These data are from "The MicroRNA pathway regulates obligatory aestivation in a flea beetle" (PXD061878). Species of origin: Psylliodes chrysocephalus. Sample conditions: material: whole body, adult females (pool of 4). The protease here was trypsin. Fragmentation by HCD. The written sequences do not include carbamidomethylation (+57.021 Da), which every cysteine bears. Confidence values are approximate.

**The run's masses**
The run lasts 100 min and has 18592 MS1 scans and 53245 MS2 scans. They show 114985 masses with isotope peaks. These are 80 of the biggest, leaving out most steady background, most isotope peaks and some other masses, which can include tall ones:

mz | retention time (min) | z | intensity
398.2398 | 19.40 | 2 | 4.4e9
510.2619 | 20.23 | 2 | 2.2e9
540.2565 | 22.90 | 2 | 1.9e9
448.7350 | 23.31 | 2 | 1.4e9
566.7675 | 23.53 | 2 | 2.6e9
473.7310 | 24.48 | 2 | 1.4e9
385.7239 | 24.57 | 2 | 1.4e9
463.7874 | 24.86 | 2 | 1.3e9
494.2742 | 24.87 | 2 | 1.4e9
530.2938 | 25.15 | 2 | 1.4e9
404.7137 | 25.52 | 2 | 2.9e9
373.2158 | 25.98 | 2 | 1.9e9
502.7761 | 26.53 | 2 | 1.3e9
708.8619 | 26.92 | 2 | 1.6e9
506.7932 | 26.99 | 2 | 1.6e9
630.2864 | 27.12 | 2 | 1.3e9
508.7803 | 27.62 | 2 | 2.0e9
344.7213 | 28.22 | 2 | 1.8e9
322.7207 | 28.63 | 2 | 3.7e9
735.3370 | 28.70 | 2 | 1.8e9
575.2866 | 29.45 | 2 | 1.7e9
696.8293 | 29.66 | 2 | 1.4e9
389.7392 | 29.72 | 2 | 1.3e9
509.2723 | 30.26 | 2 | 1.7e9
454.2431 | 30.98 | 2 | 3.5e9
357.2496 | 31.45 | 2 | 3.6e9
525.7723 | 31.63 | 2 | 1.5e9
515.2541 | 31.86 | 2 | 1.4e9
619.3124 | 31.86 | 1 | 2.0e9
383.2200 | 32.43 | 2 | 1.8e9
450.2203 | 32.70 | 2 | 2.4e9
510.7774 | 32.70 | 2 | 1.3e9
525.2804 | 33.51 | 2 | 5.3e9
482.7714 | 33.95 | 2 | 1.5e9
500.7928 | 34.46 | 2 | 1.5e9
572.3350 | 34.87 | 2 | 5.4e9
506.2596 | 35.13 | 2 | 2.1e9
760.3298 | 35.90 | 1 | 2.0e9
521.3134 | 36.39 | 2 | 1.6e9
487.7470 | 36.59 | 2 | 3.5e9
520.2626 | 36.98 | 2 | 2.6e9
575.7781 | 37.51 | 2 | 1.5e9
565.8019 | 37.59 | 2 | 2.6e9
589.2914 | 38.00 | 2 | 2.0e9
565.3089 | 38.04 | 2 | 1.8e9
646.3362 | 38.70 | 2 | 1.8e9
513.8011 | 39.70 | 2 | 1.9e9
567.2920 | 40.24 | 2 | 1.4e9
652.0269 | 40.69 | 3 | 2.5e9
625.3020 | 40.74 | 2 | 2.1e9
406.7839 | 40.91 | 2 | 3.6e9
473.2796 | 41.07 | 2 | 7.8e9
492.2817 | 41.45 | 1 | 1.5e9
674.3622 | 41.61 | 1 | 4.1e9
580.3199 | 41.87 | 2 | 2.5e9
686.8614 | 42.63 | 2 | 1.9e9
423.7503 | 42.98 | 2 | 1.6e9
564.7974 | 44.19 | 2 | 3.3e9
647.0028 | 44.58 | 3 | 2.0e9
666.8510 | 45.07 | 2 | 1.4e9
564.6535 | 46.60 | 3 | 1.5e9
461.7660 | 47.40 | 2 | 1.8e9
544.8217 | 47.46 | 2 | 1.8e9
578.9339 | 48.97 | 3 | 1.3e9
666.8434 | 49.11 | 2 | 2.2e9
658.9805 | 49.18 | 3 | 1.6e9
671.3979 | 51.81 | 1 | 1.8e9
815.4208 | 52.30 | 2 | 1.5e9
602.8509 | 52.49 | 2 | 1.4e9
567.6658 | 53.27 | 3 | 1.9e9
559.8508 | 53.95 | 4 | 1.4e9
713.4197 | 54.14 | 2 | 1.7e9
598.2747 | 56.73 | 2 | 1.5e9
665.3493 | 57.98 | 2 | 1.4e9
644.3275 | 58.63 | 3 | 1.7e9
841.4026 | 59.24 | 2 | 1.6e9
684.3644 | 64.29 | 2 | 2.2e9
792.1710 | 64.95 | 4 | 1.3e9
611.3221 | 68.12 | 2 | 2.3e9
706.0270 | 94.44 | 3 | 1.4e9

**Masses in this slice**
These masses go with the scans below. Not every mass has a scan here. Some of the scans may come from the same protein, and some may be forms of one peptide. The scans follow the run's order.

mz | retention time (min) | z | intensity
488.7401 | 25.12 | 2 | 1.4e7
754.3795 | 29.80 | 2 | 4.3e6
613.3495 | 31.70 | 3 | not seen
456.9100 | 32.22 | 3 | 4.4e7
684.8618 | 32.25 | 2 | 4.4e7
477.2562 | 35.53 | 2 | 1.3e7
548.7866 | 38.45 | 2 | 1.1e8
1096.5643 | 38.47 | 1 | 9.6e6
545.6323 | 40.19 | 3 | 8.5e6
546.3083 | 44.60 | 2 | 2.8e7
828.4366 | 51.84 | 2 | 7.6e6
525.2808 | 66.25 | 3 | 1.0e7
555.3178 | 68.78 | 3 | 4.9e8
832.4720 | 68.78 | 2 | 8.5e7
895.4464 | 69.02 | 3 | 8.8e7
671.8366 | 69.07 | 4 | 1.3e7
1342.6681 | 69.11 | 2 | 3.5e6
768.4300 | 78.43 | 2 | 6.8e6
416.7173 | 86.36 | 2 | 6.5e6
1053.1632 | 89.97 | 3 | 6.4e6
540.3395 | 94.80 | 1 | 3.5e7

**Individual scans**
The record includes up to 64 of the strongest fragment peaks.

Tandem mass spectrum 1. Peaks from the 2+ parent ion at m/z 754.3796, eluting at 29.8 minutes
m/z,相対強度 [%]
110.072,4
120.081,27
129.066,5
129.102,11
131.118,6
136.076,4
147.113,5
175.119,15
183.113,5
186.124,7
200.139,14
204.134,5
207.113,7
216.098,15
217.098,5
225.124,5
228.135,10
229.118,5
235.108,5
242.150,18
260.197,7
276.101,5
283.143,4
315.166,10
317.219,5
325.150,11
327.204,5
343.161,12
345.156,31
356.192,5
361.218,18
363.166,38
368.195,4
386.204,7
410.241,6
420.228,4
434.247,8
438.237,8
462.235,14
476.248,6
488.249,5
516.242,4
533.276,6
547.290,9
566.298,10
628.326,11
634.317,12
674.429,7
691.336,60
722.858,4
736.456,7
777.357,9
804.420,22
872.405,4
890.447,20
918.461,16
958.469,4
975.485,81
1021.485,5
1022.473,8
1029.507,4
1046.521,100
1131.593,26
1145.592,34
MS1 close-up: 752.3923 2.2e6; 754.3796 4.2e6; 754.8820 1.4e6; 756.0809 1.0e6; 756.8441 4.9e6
Possible identities:
1. FSQVAGNLGSADSVR (99%)
Protein: Catalase (PSYICH_LOCUS2664, A0A9P0CLA0)
Marked peaks:
120.08 → immonium F
129.07 → internal AG
175.12 → y1
200.14 → internal QV-CO
207.11 → a2
216.10 → internal SQ
217.10 → b2-H2O
228.14 → internal QV
235.11 → b2
315.17 → internal SQV
345.16 → b3-H2O
356.19 → internal QVAG
361.22 → y3
363.17 → b3
386.20 → internal SQVA
462.24 → b4
476.25 → y4
488.25 → y10²⁺
516.24 → b5-NH3
533.28 → b5
547.29 → y5
628.33 → y13-H2O²⁺
634.32 → y6
691.34 → y7
804.42 → y8
918.46 → y9
958.47 → y10-NH3
975.49 → y10
1029.51 → y11-NH3
1046.52 → y11
1145.59 → y12

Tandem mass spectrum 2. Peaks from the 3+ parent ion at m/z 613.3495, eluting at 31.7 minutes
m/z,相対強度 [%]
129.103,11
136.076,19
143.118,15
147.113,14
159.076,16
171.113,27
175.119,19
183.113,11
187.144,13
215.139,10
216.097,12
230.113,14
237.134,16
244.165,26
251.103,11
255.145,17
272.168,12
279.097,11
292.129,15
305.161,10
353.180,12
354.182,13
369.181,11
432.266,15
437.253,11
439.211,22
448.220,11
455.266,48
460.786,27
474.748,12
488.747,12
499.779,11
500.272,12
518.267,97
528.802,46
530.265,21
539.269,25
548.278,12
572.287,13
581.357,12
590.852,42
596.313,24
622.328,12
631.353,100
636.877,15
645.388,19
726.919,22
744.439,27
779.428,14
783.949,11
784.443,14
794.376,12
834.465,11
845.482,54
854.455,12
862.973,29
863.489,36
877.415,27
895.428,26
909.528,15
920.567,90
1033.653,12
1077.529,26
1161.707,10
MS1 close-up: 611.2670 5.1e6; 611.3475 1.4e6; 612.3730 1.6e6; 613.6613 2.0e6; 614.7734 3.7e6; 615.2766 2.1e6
Possible identities:
1. LGTNYQQLPVNRPLPK (99%)
Protein: Catalase (PSYICH_LOCUS2664, A0A9P0CLA0)
Marked peaks:
129.10 → y1-H2O
136.08 → immonium Y
143.12 → a2
147.11 → y1
171.11 → b2
244.17 → y2
369.18 → b4-NH3
460.79 → y8²⁺
581.36 → y10²⁺
636.88 → y11-NH3²⁺
645.39 → y11²⁺
726.92 → y12²⁺
834.47 → y14²⁺
854.46 → y15-NH3²⁺
862.97 → y15²⁺
920.57 → y8
1033.65 → y9
1161.71 → y10

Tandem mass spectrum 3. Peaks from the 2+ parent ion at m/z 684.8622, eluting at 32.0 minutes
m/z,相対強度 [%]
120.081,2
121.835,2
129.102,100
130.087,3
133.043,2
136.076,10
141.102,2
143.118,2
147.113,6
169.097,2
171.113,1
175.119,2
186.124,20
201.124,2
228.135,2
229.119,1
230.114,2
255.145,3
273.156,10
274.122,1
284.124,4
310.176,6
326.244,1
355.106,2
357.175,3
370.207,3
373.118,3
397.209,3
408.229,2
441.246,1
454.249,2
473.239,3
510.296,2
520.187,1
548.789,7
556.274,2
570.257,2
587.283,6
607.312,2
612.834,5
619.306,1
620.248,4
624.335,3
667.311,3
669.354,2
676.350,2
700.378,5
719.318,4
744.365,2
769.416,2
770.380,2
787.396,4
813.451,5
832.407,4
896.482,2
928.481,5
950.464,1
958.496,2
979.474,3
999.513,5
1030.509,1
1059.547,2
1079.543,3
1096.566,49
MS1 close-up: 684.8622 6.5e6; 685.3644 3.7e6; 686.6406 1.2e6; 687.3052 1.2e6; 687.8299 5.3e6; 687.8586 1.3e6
Possible identities:
1. SGKPADLLNYYK (99%)
Protein: transketolase (PSYICH_LOCUS14143, A0A9P0DD90)
Marked peaks:
129.10 → y1-H2O
130.09 → y1-NH3
136.08 → immonium Y
141.10 → internal PA-CO
147.11 → y1
169.10 → internal PA
186.12 → internal GK
201.12 → internal DL-CO
228.14 → internal LN
229.12 → internal DL
255.15 → b3-H2O
273.16 → b3
284.12 → internal PAD
310.18 → y2
370.21 → b4
397.21 → internal PADL
441.25 → b5
473.24 → y3
510.30 → internal PADLL
548.79 → y9²⁺
556.27 → b6
570.26 → y4-NH3
587.28 → y4
612.83 → y10²⁺
624.34 → internal PADLLN
669.35 → b7
676.35 → prec-NH3²⁺
813.45 → y6
896.48 → b9
928.48 → y7
999.51 → y8
1059.55 → b10
1079.54 → y9-NH3
1096.57 → y9

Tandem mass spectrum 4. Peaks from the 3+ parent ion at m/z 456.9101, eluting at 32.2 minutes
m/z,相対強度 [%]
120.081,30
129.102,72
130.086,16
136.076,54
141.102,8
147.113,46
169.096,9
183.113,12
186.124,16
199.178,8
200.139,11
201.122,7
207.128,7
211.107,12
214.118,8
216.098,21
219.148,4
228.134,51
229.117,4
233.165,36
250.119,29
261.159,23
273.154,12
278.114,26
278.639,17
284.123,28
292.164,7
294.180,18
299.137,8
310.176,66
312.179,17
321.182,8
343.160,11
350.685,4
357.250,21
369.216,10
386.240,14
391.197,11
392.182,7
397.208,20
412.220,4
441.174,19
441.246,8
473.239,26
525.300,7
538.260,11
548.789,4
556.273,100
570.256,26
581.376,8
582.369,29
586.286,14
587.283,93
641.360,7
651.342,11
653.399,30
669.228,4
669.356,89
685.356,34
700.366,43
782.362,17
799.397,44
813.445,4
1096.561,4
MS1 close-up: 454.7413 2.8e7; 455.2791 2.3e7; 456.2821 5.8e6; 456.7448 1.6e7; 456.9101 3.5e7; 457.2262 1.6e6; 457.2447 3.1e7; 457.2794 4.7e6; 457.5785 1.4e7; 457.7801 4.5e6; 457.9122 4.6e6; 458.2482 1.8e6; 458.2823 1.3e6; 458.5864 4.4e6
The same neutral mass as scan 3, in a different charge state and at about the same time. Recurring here: that scan's b7, y1, y2, y3, y4, y6, y9 and y9²⁺.
Possible identities:
1. SGKPADLLNYYK (99%)
Protein: transketolase (PSYICH_LOCUS14143, A0A9P0DD90)
Marked peaks:
129.10 → y1-H2O
130.09 → y1-NH3
136.08 → immonium Y
141.10 → internal PA-CO
147.11 → y1
169.10 → internal PA
186.12 → internal GK
200.14 → internal LN-CO
201.12 → internal DL-CO
228.13 → internal LN
229.12 → internal DL
250.12 → internal NY-CO
273.15 → b3
278.11 → internal NY
278.64 → b6²⁺
284.12 → internal PAD
292.16 → y2-H2O
310.18 → y2
350.69 → y5²⁺
391.20 → internal LNY
397.21 → internal PADL
412.22 → internal KPAD
441.17 → internal NYY
441.25 → b5
473.24 → y3
538.26 → b6-H2O
548.79 → y9²⁺
556.27 → b6
570.26 → y4-NH3
587.28 → y4
641.36 → a7
651.34 → b7-H2O
669.36 → b7
700.37 → y5
813.45 → y6
1096.56 → y9

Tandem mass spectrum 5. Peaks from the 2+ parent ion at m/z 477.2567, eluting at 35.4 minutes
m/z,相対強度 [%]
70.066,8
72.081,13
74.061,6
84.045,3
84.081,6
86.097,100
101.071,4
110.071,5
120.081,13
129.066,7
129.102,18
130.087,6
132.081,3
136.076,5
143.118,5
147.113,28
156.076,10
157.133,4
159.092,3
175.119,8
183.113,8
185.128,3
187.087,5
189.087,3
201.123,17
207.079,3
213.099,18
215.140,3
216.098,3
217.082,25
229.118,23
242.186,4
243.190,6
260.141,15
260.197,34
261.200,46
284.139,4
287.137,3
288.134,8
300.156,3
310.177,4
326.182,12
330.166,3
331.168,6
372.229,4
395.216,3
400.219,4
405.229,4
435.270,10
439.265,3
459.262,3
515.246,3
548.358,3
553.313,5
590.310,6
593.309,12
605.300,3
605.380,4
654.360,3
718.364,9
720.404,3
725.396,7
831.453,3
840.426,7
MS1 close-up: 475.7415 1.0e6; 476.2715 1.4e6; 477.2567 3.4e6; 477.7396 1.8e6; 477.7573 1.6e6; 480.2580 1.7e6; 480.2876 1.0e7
Possible identities:
1. IDATNIIGH (99%)
Protein: transketolase (PSYICH_LOCUS14143, A0A9P0DD90)
Marked peaks:
74.06 → immonium T
86.10 → immonium L/I
110.07 → immonium H
156.08 → y1
201.12 → a2
213.10 → y2
229.12 → b2
287.14 → internal ATN
300.16 → b3
326.18 → y3
400.22 → internal ATNI
439.27 → y4
515.25 → b5
553.31 → y5
654.36 → y6
725.40 → y7
840.43 → y8

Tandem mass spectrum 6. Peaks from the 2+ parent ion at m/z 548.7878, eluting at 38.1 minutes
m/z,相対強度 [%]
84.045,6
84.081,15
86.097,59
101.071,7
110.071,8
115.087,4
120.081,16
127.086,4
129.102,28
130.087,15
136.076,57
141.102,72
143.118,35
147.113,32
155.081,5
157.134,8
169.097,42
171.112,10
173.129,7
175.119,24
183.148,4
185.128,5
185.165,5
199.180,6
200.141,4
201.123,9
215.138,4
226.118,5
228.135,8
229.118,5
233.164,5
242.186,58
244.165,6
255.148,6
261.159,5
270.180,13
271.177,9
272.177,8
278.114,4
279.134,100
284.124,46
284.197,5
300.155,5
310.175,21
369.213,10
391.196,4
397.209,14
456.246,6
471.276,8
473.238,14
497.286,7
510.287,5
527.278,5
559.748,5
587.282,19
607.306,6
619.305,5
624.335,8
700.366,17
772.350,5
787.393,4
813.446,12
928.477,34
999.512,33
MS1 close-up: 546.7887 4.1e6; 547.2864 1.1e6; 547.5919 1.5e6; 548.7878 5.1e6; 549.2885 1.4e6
Relative to scan 4, the neutral mass is about 272.15 Da lighter. Recurring here: scan 4's y1, y2, y3, y4, y5 and y6. Shifted by that mass: scan 4's b5 to 169.10 (b2 here), b6 to 284.12 (b3 here), b7 to 397.21 (b4 here).
Possible identities:
1. PADLLNYYK (99%)
Protein: transketolase (PSYICH_LOCUS14143, A0A9P0DD90)
Marked peaks:
84.08 → immonium K-NH3
86.10 → immonium L/I
129.10 → y1-H2O
130.09 → y1-NH3
136.08 → immonium Y
141.10 → a2
147.11 → y1
169.10 → b2
200.14 → internal LN-CO
201.12 → internal DL-CO
228.14 → internal LN
229.12 → internal DL
278.11 → internal NY
284.12 → b3
300.16 → internal ADL
310.18 → y2
369.21 → a4
391.20 → internal LNY
397.21 → b4
456.25 → internal DLLN
473.24 → y3
510.29 → b5
587.28 → y4
607.31 → b6-NH3
624.34 → b6
700.37 → y5
787.39 → b7
813.45 → y6
928.48 → y7
999.51 → y8

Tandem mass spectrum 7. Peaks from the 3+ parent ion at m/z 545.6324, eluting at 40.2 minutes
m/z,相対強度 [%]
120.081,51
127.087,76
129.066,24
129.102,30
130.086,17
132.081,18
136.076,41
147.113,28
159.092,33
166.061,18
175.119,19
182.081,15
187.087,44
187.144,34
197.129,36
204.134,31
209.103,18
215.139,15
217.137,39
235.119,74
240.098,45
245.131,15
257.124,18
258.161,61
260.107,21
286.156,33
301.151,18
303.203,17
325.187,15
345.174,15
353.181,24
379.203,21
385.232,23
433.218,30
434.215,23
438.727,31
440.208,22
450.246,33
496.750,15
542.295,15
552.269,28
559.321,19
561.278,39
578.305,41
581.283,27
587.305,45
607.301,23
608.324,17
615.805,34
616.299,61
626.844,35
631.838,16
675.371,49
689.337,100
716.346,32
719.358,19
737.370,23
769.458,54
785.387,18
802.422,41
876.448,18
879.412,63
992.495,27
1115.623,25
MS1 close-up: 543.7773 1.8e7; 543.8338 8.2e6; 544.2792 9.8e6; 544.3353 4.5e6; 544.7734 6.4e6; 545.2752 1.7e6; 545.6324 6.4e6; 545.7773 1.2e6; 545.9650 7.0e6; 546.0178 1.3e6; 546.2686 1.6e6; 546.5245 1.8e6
Possible identities:
1. VWPHAQFPLQQVGK (99%)
Protein: Catalase (PSYICH_LOCUS2664, A0A9P0CLA0)
Marked peaks:
120.08 → immonium F
129.10 → y1-H2O
130.09 → y1-NH3
147.11 → y1
159.09 → immonium W
204.13 → y2
258.16 → a2
286.16 → b2
303.20 → y3
385.23 → y7²⁺
434.22 → internal PHAQ
542.30 → y5-NH3
559.32 → y5
581.28 → internal PHAQF
626.84 → y11²⁺
675.37 → y12²⁺
719.36 → b6
769.46 → y7
1115.62 → y10

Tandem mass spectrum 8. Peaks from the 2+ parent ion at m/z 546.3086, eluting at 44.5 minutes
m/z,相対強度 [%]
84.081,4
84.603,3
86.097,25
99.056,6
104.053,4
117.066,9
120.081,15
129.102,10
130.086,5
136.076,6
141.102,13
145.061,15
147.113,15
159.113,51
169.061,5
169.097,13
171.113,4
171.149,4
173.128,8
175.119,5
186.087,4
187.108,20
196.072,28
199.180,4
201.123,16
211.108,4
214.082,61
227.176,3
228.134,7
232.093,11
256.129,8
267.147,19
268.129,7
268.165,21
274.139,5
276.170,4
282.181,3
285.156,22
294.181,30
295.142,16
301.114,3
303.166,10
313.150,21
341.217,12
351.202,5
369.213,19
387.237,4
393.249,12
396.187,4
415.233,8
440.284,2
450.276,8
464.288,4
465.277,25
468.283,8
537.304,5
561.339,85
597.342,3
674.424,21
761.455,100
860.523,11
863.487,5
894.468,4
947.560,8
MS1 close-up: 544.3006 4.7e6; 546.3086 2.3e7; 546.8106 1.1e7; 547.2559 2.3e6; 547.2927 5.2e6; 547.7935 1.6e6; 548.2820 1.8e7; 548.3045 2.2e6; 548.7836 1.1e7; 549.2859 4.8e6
Possible identities:
1. GSSVSLPAVFK (99%)
Protein: Large ribosomal subunit protein uL4 C-terminal domain-containing protein (PSYICH_LOCUS5565, A0A9P0CRF0)
Marked peaks:
84.08 → immonium K-NH3
86.10 → immonium L/I
117.07 → a2
120.08 → immonium F
129.10 → y1-H2O
130.09 → y1-NH3
141.10 → internal PA-CO
145.06 → b2
147.11 → y1
159.11 → internal SV-CO
169.10 → internal PA
171.11 → internal AV
173.13 → internal SL-CO
187.11 → internal SV
201.12 → internal SL
214.08 → b3-H2O
232.09 → b3
256.13 → internal SSV-H2O
268.17 → internal PAV
274.14 → internal SSV
276.17 → y2-H2O
282.18 → internal LPA
294.18 → y2
313.15 → b4-H2O
369.21 → internal SLPA
393.25 → y3
415.23 → internal PAVF
464.29 → y4
465.28 → y9-H2O²⁺
537.30 → prec-H2O²⁺
561.34 → y5
674.42 → y6
761.46 → y7
860.52 → y8
947.56 → y9

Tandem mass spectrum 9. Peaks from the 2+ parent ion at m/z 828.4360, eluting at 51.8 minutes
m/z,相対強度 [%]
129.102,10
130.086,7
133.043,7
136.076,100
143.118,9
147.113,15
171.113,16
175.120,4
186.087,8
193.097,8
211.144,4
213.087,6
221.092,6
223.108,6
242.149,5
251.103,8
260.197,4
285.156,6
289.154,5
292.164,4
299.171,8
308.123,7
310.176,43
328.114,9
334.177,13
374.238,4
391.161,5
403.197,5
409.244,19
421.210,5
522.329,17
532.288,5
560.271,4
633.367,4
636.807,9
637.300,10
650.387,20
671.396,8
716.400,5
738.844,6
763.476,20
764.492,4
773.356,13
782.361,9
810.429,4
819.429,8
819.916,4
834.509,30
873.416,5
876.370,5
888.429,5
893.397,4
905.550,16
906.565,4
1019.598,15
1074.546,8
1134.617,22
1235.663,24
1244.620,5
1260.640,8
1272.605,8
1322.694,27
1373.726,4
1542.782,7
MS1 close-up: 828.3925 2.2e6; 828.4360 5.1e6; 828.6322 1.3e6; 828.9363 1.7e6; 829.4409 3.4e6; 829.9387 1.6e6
Possible identities:
1. IGYSTDNAAIQLVYK (99%)
Protein: Catalase (PSYICH_LOCUS2664, A0A9P0CLA0)
Marked peaks:
129.10 → y1-H2O
130.09 → y1-NH3
136.08 → immonium Y
143.12 → a2
147.11 → y1
171.11 → b2
186.09 → internal NA
193.10 → internal GY-CO
221.09 → internal GY
223.11 → internal YS-CO
242.15 → internal IQ
251.10 → internal YS
292.16 → y2-H2O
308.12 → internal GYS
310.18 → y2
334.18 → b3
403.20 → b4-H2O
409.24 → y3
421.21 → b4
522.33 → y4
633.37 → y5-NH3
650.39 → y5
763.48 → y6
819.43 → prec-H2O²⁺
819.92 → prec-NH3²⁺
834.51 → y7
876.37 → b9-NH3
893.40 → b9
905.55 → y8
1019.60 → y9
1134.62 → y10
1235.66 → y11
1322.69 → y12
1542.78 → y14

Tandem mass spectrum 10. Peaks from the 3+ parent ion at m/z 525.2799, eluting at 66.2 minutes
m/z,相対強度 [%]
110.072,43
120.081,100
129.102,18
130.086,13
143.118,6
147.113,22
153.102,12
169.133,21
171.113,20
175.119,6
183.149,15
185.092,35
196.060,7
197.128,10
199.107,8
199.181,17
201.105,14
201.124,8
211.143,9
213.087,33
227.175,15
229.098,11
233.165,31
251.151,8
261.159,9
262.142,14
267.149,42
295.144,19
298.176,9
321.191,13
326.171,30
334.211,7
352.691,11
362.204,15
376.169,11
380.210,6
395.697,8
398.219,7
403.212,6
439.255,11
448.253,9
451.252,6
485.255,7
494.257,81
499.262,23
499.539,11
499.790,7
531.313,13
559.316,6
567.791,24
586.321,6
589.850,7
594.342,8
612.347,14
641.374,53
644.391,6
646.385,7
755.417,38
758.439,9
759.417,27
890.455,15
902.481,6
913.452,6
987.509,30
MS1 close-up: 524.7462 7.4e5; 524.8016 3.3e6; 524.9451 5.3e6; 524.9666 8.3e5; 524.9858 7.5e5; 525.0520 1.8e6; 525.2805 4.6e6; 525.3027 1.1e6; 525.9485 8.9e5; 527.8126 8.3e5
Possible identities:
1. DPILFPMFIHSQK via the M+1 peak (99%)
Protein: Catalase (PSYICH_LOCUS2664, A0A9P0CLA0)
Marked peaks:
110.07 → immonium H
120.08 → immonium F
129.10 → y1-H2O
130.09 → y1-NH3
147.11 → y1
183.15 → internal PI-CO
185.09 → a2
199.18 → internal IL-CO
211.14 → internal PI
213.09 → b2
227.18 → internal IL
233.17 → internal LF-CO
251.15 → internal IH
261.16 → internal LF
298.18 → a3
326.17 → b3
362.20 → y3
376.17 → internal FPM
380.21 → y6²⁺
398.22 → internal FIH
439.26 → b4
485.26 → y8-H2O²⁺
494.26 → y8²⁺
499.26 → y4
567.79 → y9²⁺
586.32 → b5
594.34 → y5-H2O
612.35 → y5
759.42 → y6
890.46 → y7
987.51 → y8

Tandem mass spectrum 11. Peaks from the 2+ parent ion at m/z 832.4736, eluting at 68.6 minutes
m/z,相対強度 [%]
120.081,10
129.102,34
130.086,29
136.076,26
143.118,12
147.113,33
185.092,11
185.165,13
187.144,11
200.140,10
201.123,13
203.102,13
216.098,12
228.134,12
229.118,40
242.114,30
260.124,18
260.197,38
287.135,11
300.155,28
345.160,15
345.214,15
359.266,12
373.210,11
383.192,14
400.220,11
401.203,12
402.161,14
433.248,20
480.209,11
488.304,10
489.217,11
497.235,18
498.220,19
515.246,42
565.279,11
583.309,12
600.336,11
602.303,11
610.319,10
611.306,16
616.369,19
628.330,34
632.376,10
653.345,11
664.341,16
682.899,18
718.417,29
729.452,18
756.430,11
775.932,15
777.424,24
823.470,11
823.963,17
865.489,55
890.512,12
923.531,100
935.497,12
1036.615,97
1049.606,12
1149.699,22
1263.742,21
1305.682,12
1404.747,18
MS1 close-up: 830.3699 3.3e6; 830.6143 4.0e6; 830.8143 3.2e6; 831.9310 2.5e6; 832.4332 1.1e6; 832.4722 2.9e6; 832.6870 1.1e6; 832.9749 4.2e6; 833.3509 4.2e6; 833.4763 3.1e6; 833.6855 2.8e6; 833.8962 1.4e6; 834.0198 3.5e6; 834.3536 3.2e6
Compared with scan 5, this peptide measures about 710.43 Da heavier. The peaks in common include scan 5's b2, b3 and b5. Shifted by that mass: that scan's y2 to 923.53 (y8 here), y3 to 1036.62 (y9 here), y4 to 1149.70 (y10 here), y5 to 1263.74 (y11 here).
Possible identities:
1. IDATNIIGHIQEVLK (99%)
Protein: transketolase (PSYICH_LOCUS14143, A0A9P0DD90)
Marked peaks:
129.10 → y1-H2O
130.09 → y1-NH3
147.11 → y1
200.14 → internal NI-CO
201.12 → a2
216.10 → internal TN
228.13 → internal NI
229.12 → b2
260.20 → y2
287.14 → internal ATN
300.16 → b3
359.27 → y3
373.21 → a4
383.19 → b4-H2O
400.22 → internal ATNI
401.20 → b4
402.16 → internal DATN
488.30 → y4
497.24 → b5-H2O
498.22 → b5-NH3
515.25 → b5
600.34 → a6
610.32 → b6-H2O
611.31 → b6-NH3
616.37 → y5
628.33 → b6
632.38 → y11²⁺
653.35 → b12²⁺
682.90 → y12²⁺
718.42 → y13²⁺
729.45 → y6
775.93 → y14²⁺
823.47 → prec-H2O²⁺
823.96 → prec-NH3²⁺
923.53 → y8
935.50 → b9
1036.62 → y9
1149.70 → y10
1263.74 → y11
1305.68 → b12
1404.75 → b13

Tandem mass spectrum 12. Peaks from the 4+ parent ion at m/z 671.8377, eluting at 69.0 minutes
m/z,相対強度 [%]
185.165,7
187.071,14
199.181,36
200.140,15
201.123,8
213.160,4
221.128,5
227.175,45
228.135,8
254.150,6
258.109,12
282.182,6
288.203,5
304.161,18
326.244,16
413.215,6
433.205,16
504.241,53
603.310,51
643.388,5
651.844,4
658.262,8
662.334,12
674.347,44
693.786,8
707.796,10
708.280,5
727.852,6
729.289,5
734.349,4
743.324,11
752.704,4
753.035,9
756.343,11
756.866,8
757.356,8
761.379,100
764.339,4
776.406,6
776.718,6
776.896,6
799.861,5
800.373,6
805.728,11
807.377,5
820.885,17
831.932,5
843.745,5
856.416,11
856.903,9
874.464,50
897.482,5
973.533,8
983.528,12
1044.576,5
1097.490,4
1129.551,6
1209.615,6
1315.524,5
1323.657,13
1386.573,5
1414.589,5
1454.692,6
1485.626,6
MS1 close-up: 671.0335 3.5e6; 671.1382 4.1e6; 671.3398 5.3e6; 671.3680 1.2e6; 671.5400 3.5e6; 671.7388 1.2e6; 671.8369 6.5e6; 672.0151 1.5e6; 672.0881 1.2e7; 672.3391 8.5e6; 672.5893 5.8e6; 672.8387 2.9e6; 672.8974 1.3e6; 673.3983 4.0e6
Possible identities:
1. ILVIEDHYPEGGMGEAVLSAVAEER (99%)
Protein: transketolase (PSYICH_LOCUS14143, A0A9P0DD90)
Marked peaks:
185.17 → internal LV-CO
187.07 → internal EG
199.18 → a2
201.12 → internal LS
213.16 → internal LV
227.18 → b2
258.11 → internal GEA
304.16 → y2
326.24 → b3
433.21 → y3
504.24 → y4
603.31 → y5
662.33 → b12²⁺
674.35 → y6
727.85 → b13²⁺
761.38 → y7
820.89 → b15²⁺
874.46 → y8
973.53 → y9
983.53 → b8
1044.58 → y10
1209.62 → b10
1323.66 → b12
1454.69 → b13

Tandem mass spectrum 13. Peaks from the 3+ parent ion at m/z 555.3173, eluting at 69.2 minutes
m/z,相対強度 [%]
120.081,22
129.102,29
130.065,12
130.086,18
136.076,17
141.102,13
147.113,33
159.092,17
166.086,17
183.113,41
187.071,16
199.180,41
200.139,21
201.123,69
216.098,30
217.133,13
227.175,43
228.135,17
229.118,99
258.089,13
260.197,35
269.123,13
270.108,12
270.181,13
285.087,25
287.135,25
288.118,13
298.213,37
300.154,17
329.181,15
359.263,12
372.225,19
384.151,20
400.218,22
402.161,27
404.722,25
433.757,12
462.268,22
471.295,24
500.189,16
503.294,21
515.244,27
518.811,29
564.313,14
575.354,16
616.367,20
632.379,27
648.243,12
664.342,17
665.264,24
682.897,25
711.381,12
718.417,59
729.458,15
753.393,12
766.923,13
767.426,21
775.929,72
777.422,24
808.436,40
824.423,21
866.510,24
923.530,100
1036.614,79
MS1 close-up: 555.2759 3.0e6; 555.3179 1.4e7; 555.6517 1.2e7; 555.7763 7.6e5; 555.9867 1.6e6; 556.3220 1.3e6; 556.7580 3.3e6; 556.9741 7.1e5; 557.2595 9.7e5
The same neutral mass as scan 11, in a different charge state. Shared peaks include scan 11's y3, y5, y8, y9, y11²⁺, y12²⁺, y13²⁺ and y14²⁺.
Possible identities:
1. IDATNIIGHIQEVLK (99%)
Protein: transketolase (PSYICH_LOCUS14143, A0A9P0DD90)
Marked peaks:
129.10 → y1-H2O
130.09 → y1-NH3
147.11 → y1
187.07 → internal DA
199.18 → internal II-CO
200.14 → internal NI-CO
201.12 → a2
216.10 → internal TN
227.18 → internal II
228.14 → internal NI
229.12 → b2
260.20 → y2
269.12 → internal ATN-H2O
270.11 → internal DAT-H2O
287.14 → internal ATN
288.12 → internal DAT
300.15 → b3
329.18 → internal TNI
359.26 → y3
400.22 → internal ATNI
402.16 → internal DATN
433.76 → y7²⁺
462.27 → y8²⁺
515.24 → b5
518.81 → y9²⁺
575.35 → y10²⁺
616.37 → y5
632.38 → y11²⁺
682.90 → y12²⁺
718.42 → y13²⁺
766.92 → y14-H2O²⁺
767.43 → y14-H2O²⁺ M+1
775.93 → y14²⁺
866.51 → y7
923.53 → y8
1036.61 → y9

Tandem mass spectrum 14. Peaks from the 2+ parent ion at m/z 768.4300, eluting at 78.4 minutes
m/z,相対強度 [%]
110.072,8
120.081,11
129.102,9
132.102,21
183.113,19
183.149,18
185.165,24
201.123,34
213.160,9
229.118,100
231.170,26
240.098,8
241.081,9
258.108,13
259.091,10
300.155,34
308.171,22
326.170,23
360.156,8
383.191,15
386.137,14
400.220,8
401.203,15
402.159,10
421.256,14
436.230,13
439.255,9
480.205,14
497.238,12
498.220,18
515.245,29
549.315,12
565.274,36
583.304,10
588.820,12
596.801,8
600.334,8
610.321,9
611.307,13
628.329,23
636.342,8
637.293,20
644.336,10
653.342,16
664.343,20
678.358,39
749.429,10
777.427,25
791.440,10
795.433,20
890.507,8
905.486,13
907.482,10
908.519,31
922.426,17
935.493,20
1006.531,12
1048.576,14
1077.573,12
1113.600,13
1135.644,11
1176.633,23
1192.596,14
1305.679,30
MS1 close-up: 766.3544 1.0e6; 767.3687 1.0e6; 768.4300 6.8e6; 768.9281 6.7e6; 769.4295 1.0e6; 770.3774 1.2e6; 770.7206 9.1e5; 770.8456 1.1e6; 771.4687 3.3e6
Relative to scan 13, the neutral mass is about 128.08 Da lighter. Shared peaks include that scan's b2, b3 and b5. Moved by the same mass: scan 13's y8 to 795.43 (y7 here), y9 to 908.52 (y8 here).
Possible identities:
1. IDATNIIGHIQEVL (90%)
Protein: transketolase (PSYICH_LOCUS14143, A0A9P0DD90)
Marked peaks:
110.07 → immonium H
132.10 → y1
201.12 → a2
213.16 → y2-H2O
229.12 → b2
231.17 → y2
240.10 → internal QE-H2O
258.11 → internal QE
300.16 → b3
308.17 → internal IGH
383.19 → b4-H2O
400.22 → internal ATNI
401.20 → b4
402.16 → internal DATN
421.26 → internal IIGH
436.23 → internal GHIQ
497.24 → b5-H2O
498.22 → b5-NH3
515.25 → b5
588.82 → b11²⁺
600.33 → a6
610.32 → b6-H2O
611.31 → b6-NH3
628.33 → b6
644.34 → b12-H2O²⁺
653.34 → b12²⁺
777.43 → y7-H2O
795.43 → y7
890.51 → y8-H2O
908.52 → y8
935.49 → b9
1048.58 → b10
1135.64 → y10
1176.63 → b11
1305.68 → b12

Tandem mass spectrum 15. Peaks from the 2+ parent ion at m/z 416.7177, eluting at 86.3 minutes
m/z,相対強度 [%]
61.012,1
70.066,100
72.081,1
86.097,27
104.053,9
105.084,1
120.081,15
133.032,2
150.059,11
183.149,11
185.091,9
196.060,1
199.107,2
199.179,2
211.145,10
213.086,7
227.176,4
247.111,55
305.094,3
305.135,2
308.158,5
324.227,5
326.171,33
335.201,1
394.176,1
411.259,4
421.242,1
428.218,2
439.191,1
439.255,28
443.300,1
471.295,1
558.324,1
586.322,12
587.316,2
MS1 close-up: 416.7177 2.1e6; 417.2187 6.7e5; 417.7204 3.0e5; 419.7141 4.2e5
Possible identities:
1. DPILFPM (95%)
Protein: Catalase (PSYICH_LOCUS2664, A0A9P0CLA0)
Marked peaks:
70.07 → immonium P
86.10 → immonium L/I
104.05 → immonium M
120.08 → immonium F
150.06 → y1
183.15 → internal PI-CO
185.09 → a2
199.18 → internal IL-CO
211.15 → internal PI
213.09 → b2
227.18 → internal IL
247.11 → y2
308.16 → b3-H2O
324.23 → internal PIL
326.17 → b3
394.18 → y3
411.26 → a4
421.24 → b4-H2O
439.26 → b4
471.30 → internal PILF
558.32 → a5
586.32 → b5

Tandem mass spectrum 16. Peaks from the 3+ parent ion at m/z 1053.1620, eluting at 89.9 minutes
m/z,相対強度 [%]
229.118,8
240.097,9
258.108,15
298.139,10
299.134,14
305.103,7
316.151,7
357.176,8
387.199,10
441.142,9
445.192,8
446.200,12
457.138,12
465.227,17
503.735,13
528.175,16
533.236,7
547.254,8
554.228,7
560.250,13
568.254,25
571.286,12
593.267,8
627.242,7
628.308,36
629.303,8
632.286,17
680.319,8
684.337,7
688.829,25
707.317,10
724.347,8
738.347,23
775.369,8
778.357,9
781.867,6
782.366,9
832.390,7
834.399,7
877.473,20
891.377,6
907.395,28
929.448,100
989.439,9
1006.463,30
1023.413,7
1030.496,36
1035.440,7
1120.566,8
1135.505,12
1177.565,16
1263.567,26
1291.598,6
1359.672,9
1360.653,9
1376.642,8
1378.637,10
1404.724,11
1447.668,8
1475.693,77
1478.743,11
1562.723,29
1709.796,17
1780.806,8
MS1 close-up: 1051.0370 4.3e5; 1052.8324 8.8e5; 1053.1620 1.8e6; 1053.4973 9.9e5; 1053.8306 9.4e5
Possible identities:
1. NPSNFFAEVEQLAFSPSNFTPGFGPSPDR via the M+1 peak (98%)
Protein: Catalase (PSYICH_LOCUS2664, A0A9P0CLA0)
Marked peaks:
229.12 → internal EV
240.10 → internal EQ-H2O
258.11 → internal EQ
299.13 → b3
357.18 → internal VEQ
387.20 → y3
446.20 → internal PSNF
465.23 → y9²⁺
547.25 → internal PSNFT
560.25 → b5
571.29 → y5
628.31 → y6
707.32 → b6
738.35 → y14²⁺
775.37 → y7
778.36 → b7
781.87 → y15²⁺
782.37 → y15²⁺ M+1
832.39 → y8
907.40 → b8
929.45 → y9
989.44 → b9-NH3
1006.46 → b9
1030.50 → y10
1135.51 → b10
1177.57 → y11
1263.57 → b11
1291.60 → y12
1376.64 → b12
1378.64 → y13
1447.67 → b13
1475.69 → y14
1562.72 → y15
1709.80 → y16

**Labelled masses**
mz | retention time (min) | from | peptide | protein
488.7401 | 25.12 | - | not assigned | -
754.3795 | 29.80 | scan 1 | FSQVAGNLGSADSVR | Catalase (A0A9P0CLA0)
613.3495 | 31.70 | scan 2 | LGTNYQQLPVNRPLPK | Catalase (A0A9P0CLA0)
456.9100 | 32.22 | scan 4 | SGKPADLLNYYK | transketolase (A0A9P0DD90)
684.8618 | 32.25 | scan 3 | SGKPADLLNYYK | transketolase (A0A9P0DD90)
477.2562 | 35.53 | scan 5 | IDATNIIGH | transketolase (A0A9P0DD90)
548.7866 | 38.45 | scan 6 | PADLLNYYK | transketolase (A0A9P0DD90)
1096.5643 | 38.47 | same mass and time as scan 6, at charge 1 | PADLLNYYK | transketolase (A0A9P0DD90)
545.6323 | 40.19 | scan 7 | VWPHAQFPLQQVGK | Catalase (A0A9P0CLA0)
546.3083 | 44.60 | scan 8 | GSSVSLPAVFK | Large ribosomal subunit protein uL4 C-terminal domain-containing protein (A0A9P0CRF0)
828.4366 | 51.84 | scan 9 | IGYSTDNAAIQLVYK | Catalase (A0A9P0CLA0)
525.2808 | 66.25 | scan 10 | DPILFPMFIHSQK via the M+1 peak | Catalase (A0A9P0CLA0)
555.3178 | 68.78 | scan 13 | IDATNIIGHIQEVLK | transketolase (A0A9P0DD90)
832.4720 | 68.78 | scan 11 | IDATNIIGHIQEVLK | transketolase (A0A9P0DD90)
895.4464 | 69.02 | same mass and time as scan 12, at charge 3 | ILVIEDHYPEGGMGEAVLSAVAEER | transketolase (A0A9P0DD90)
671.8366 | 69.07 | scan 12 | ILVIEDHYPEGGMGEAVLSAVAEER | transketolase (A0A9P0DD90)
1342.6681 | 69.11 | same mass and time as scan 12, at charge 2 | ILVIEDHYPEGGMGEAVLSAVAEER | transketolase (A0A9P0DD90)
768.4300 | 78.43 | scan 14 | IDATNIIGHIQEVL | transketolase (A0A9P0DD90)
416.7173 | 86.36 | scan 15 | DPILFPM | Catalase (A0A9P0CLA0)
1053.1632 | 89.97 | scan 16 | NPSNFFAEVEQLAFSPSNFTPGFGPSPDR via the M+1 peak | Catalase (A0A9P0CLA0)
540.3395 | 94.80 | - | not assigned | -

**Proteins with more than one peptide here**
- Scans 1, 2, 7, 9, 10, 15 and 16: 7 peptides of Catalase (PSYICH_LOCUS2664, A0A9P0CLA0). These scans cover residues 31-45, 120-134, 164-176, 313-326, 332-360 and 377-392 of its 516 residues.
- Scans 3, 4, 5, 6, 11, 12, 13 and 14: 6 peptides of transketolase (PSYICH_LOCUS14143, A0A9P0DD90). These scans cover residues 555-579 and 594-620 of its 621 residues.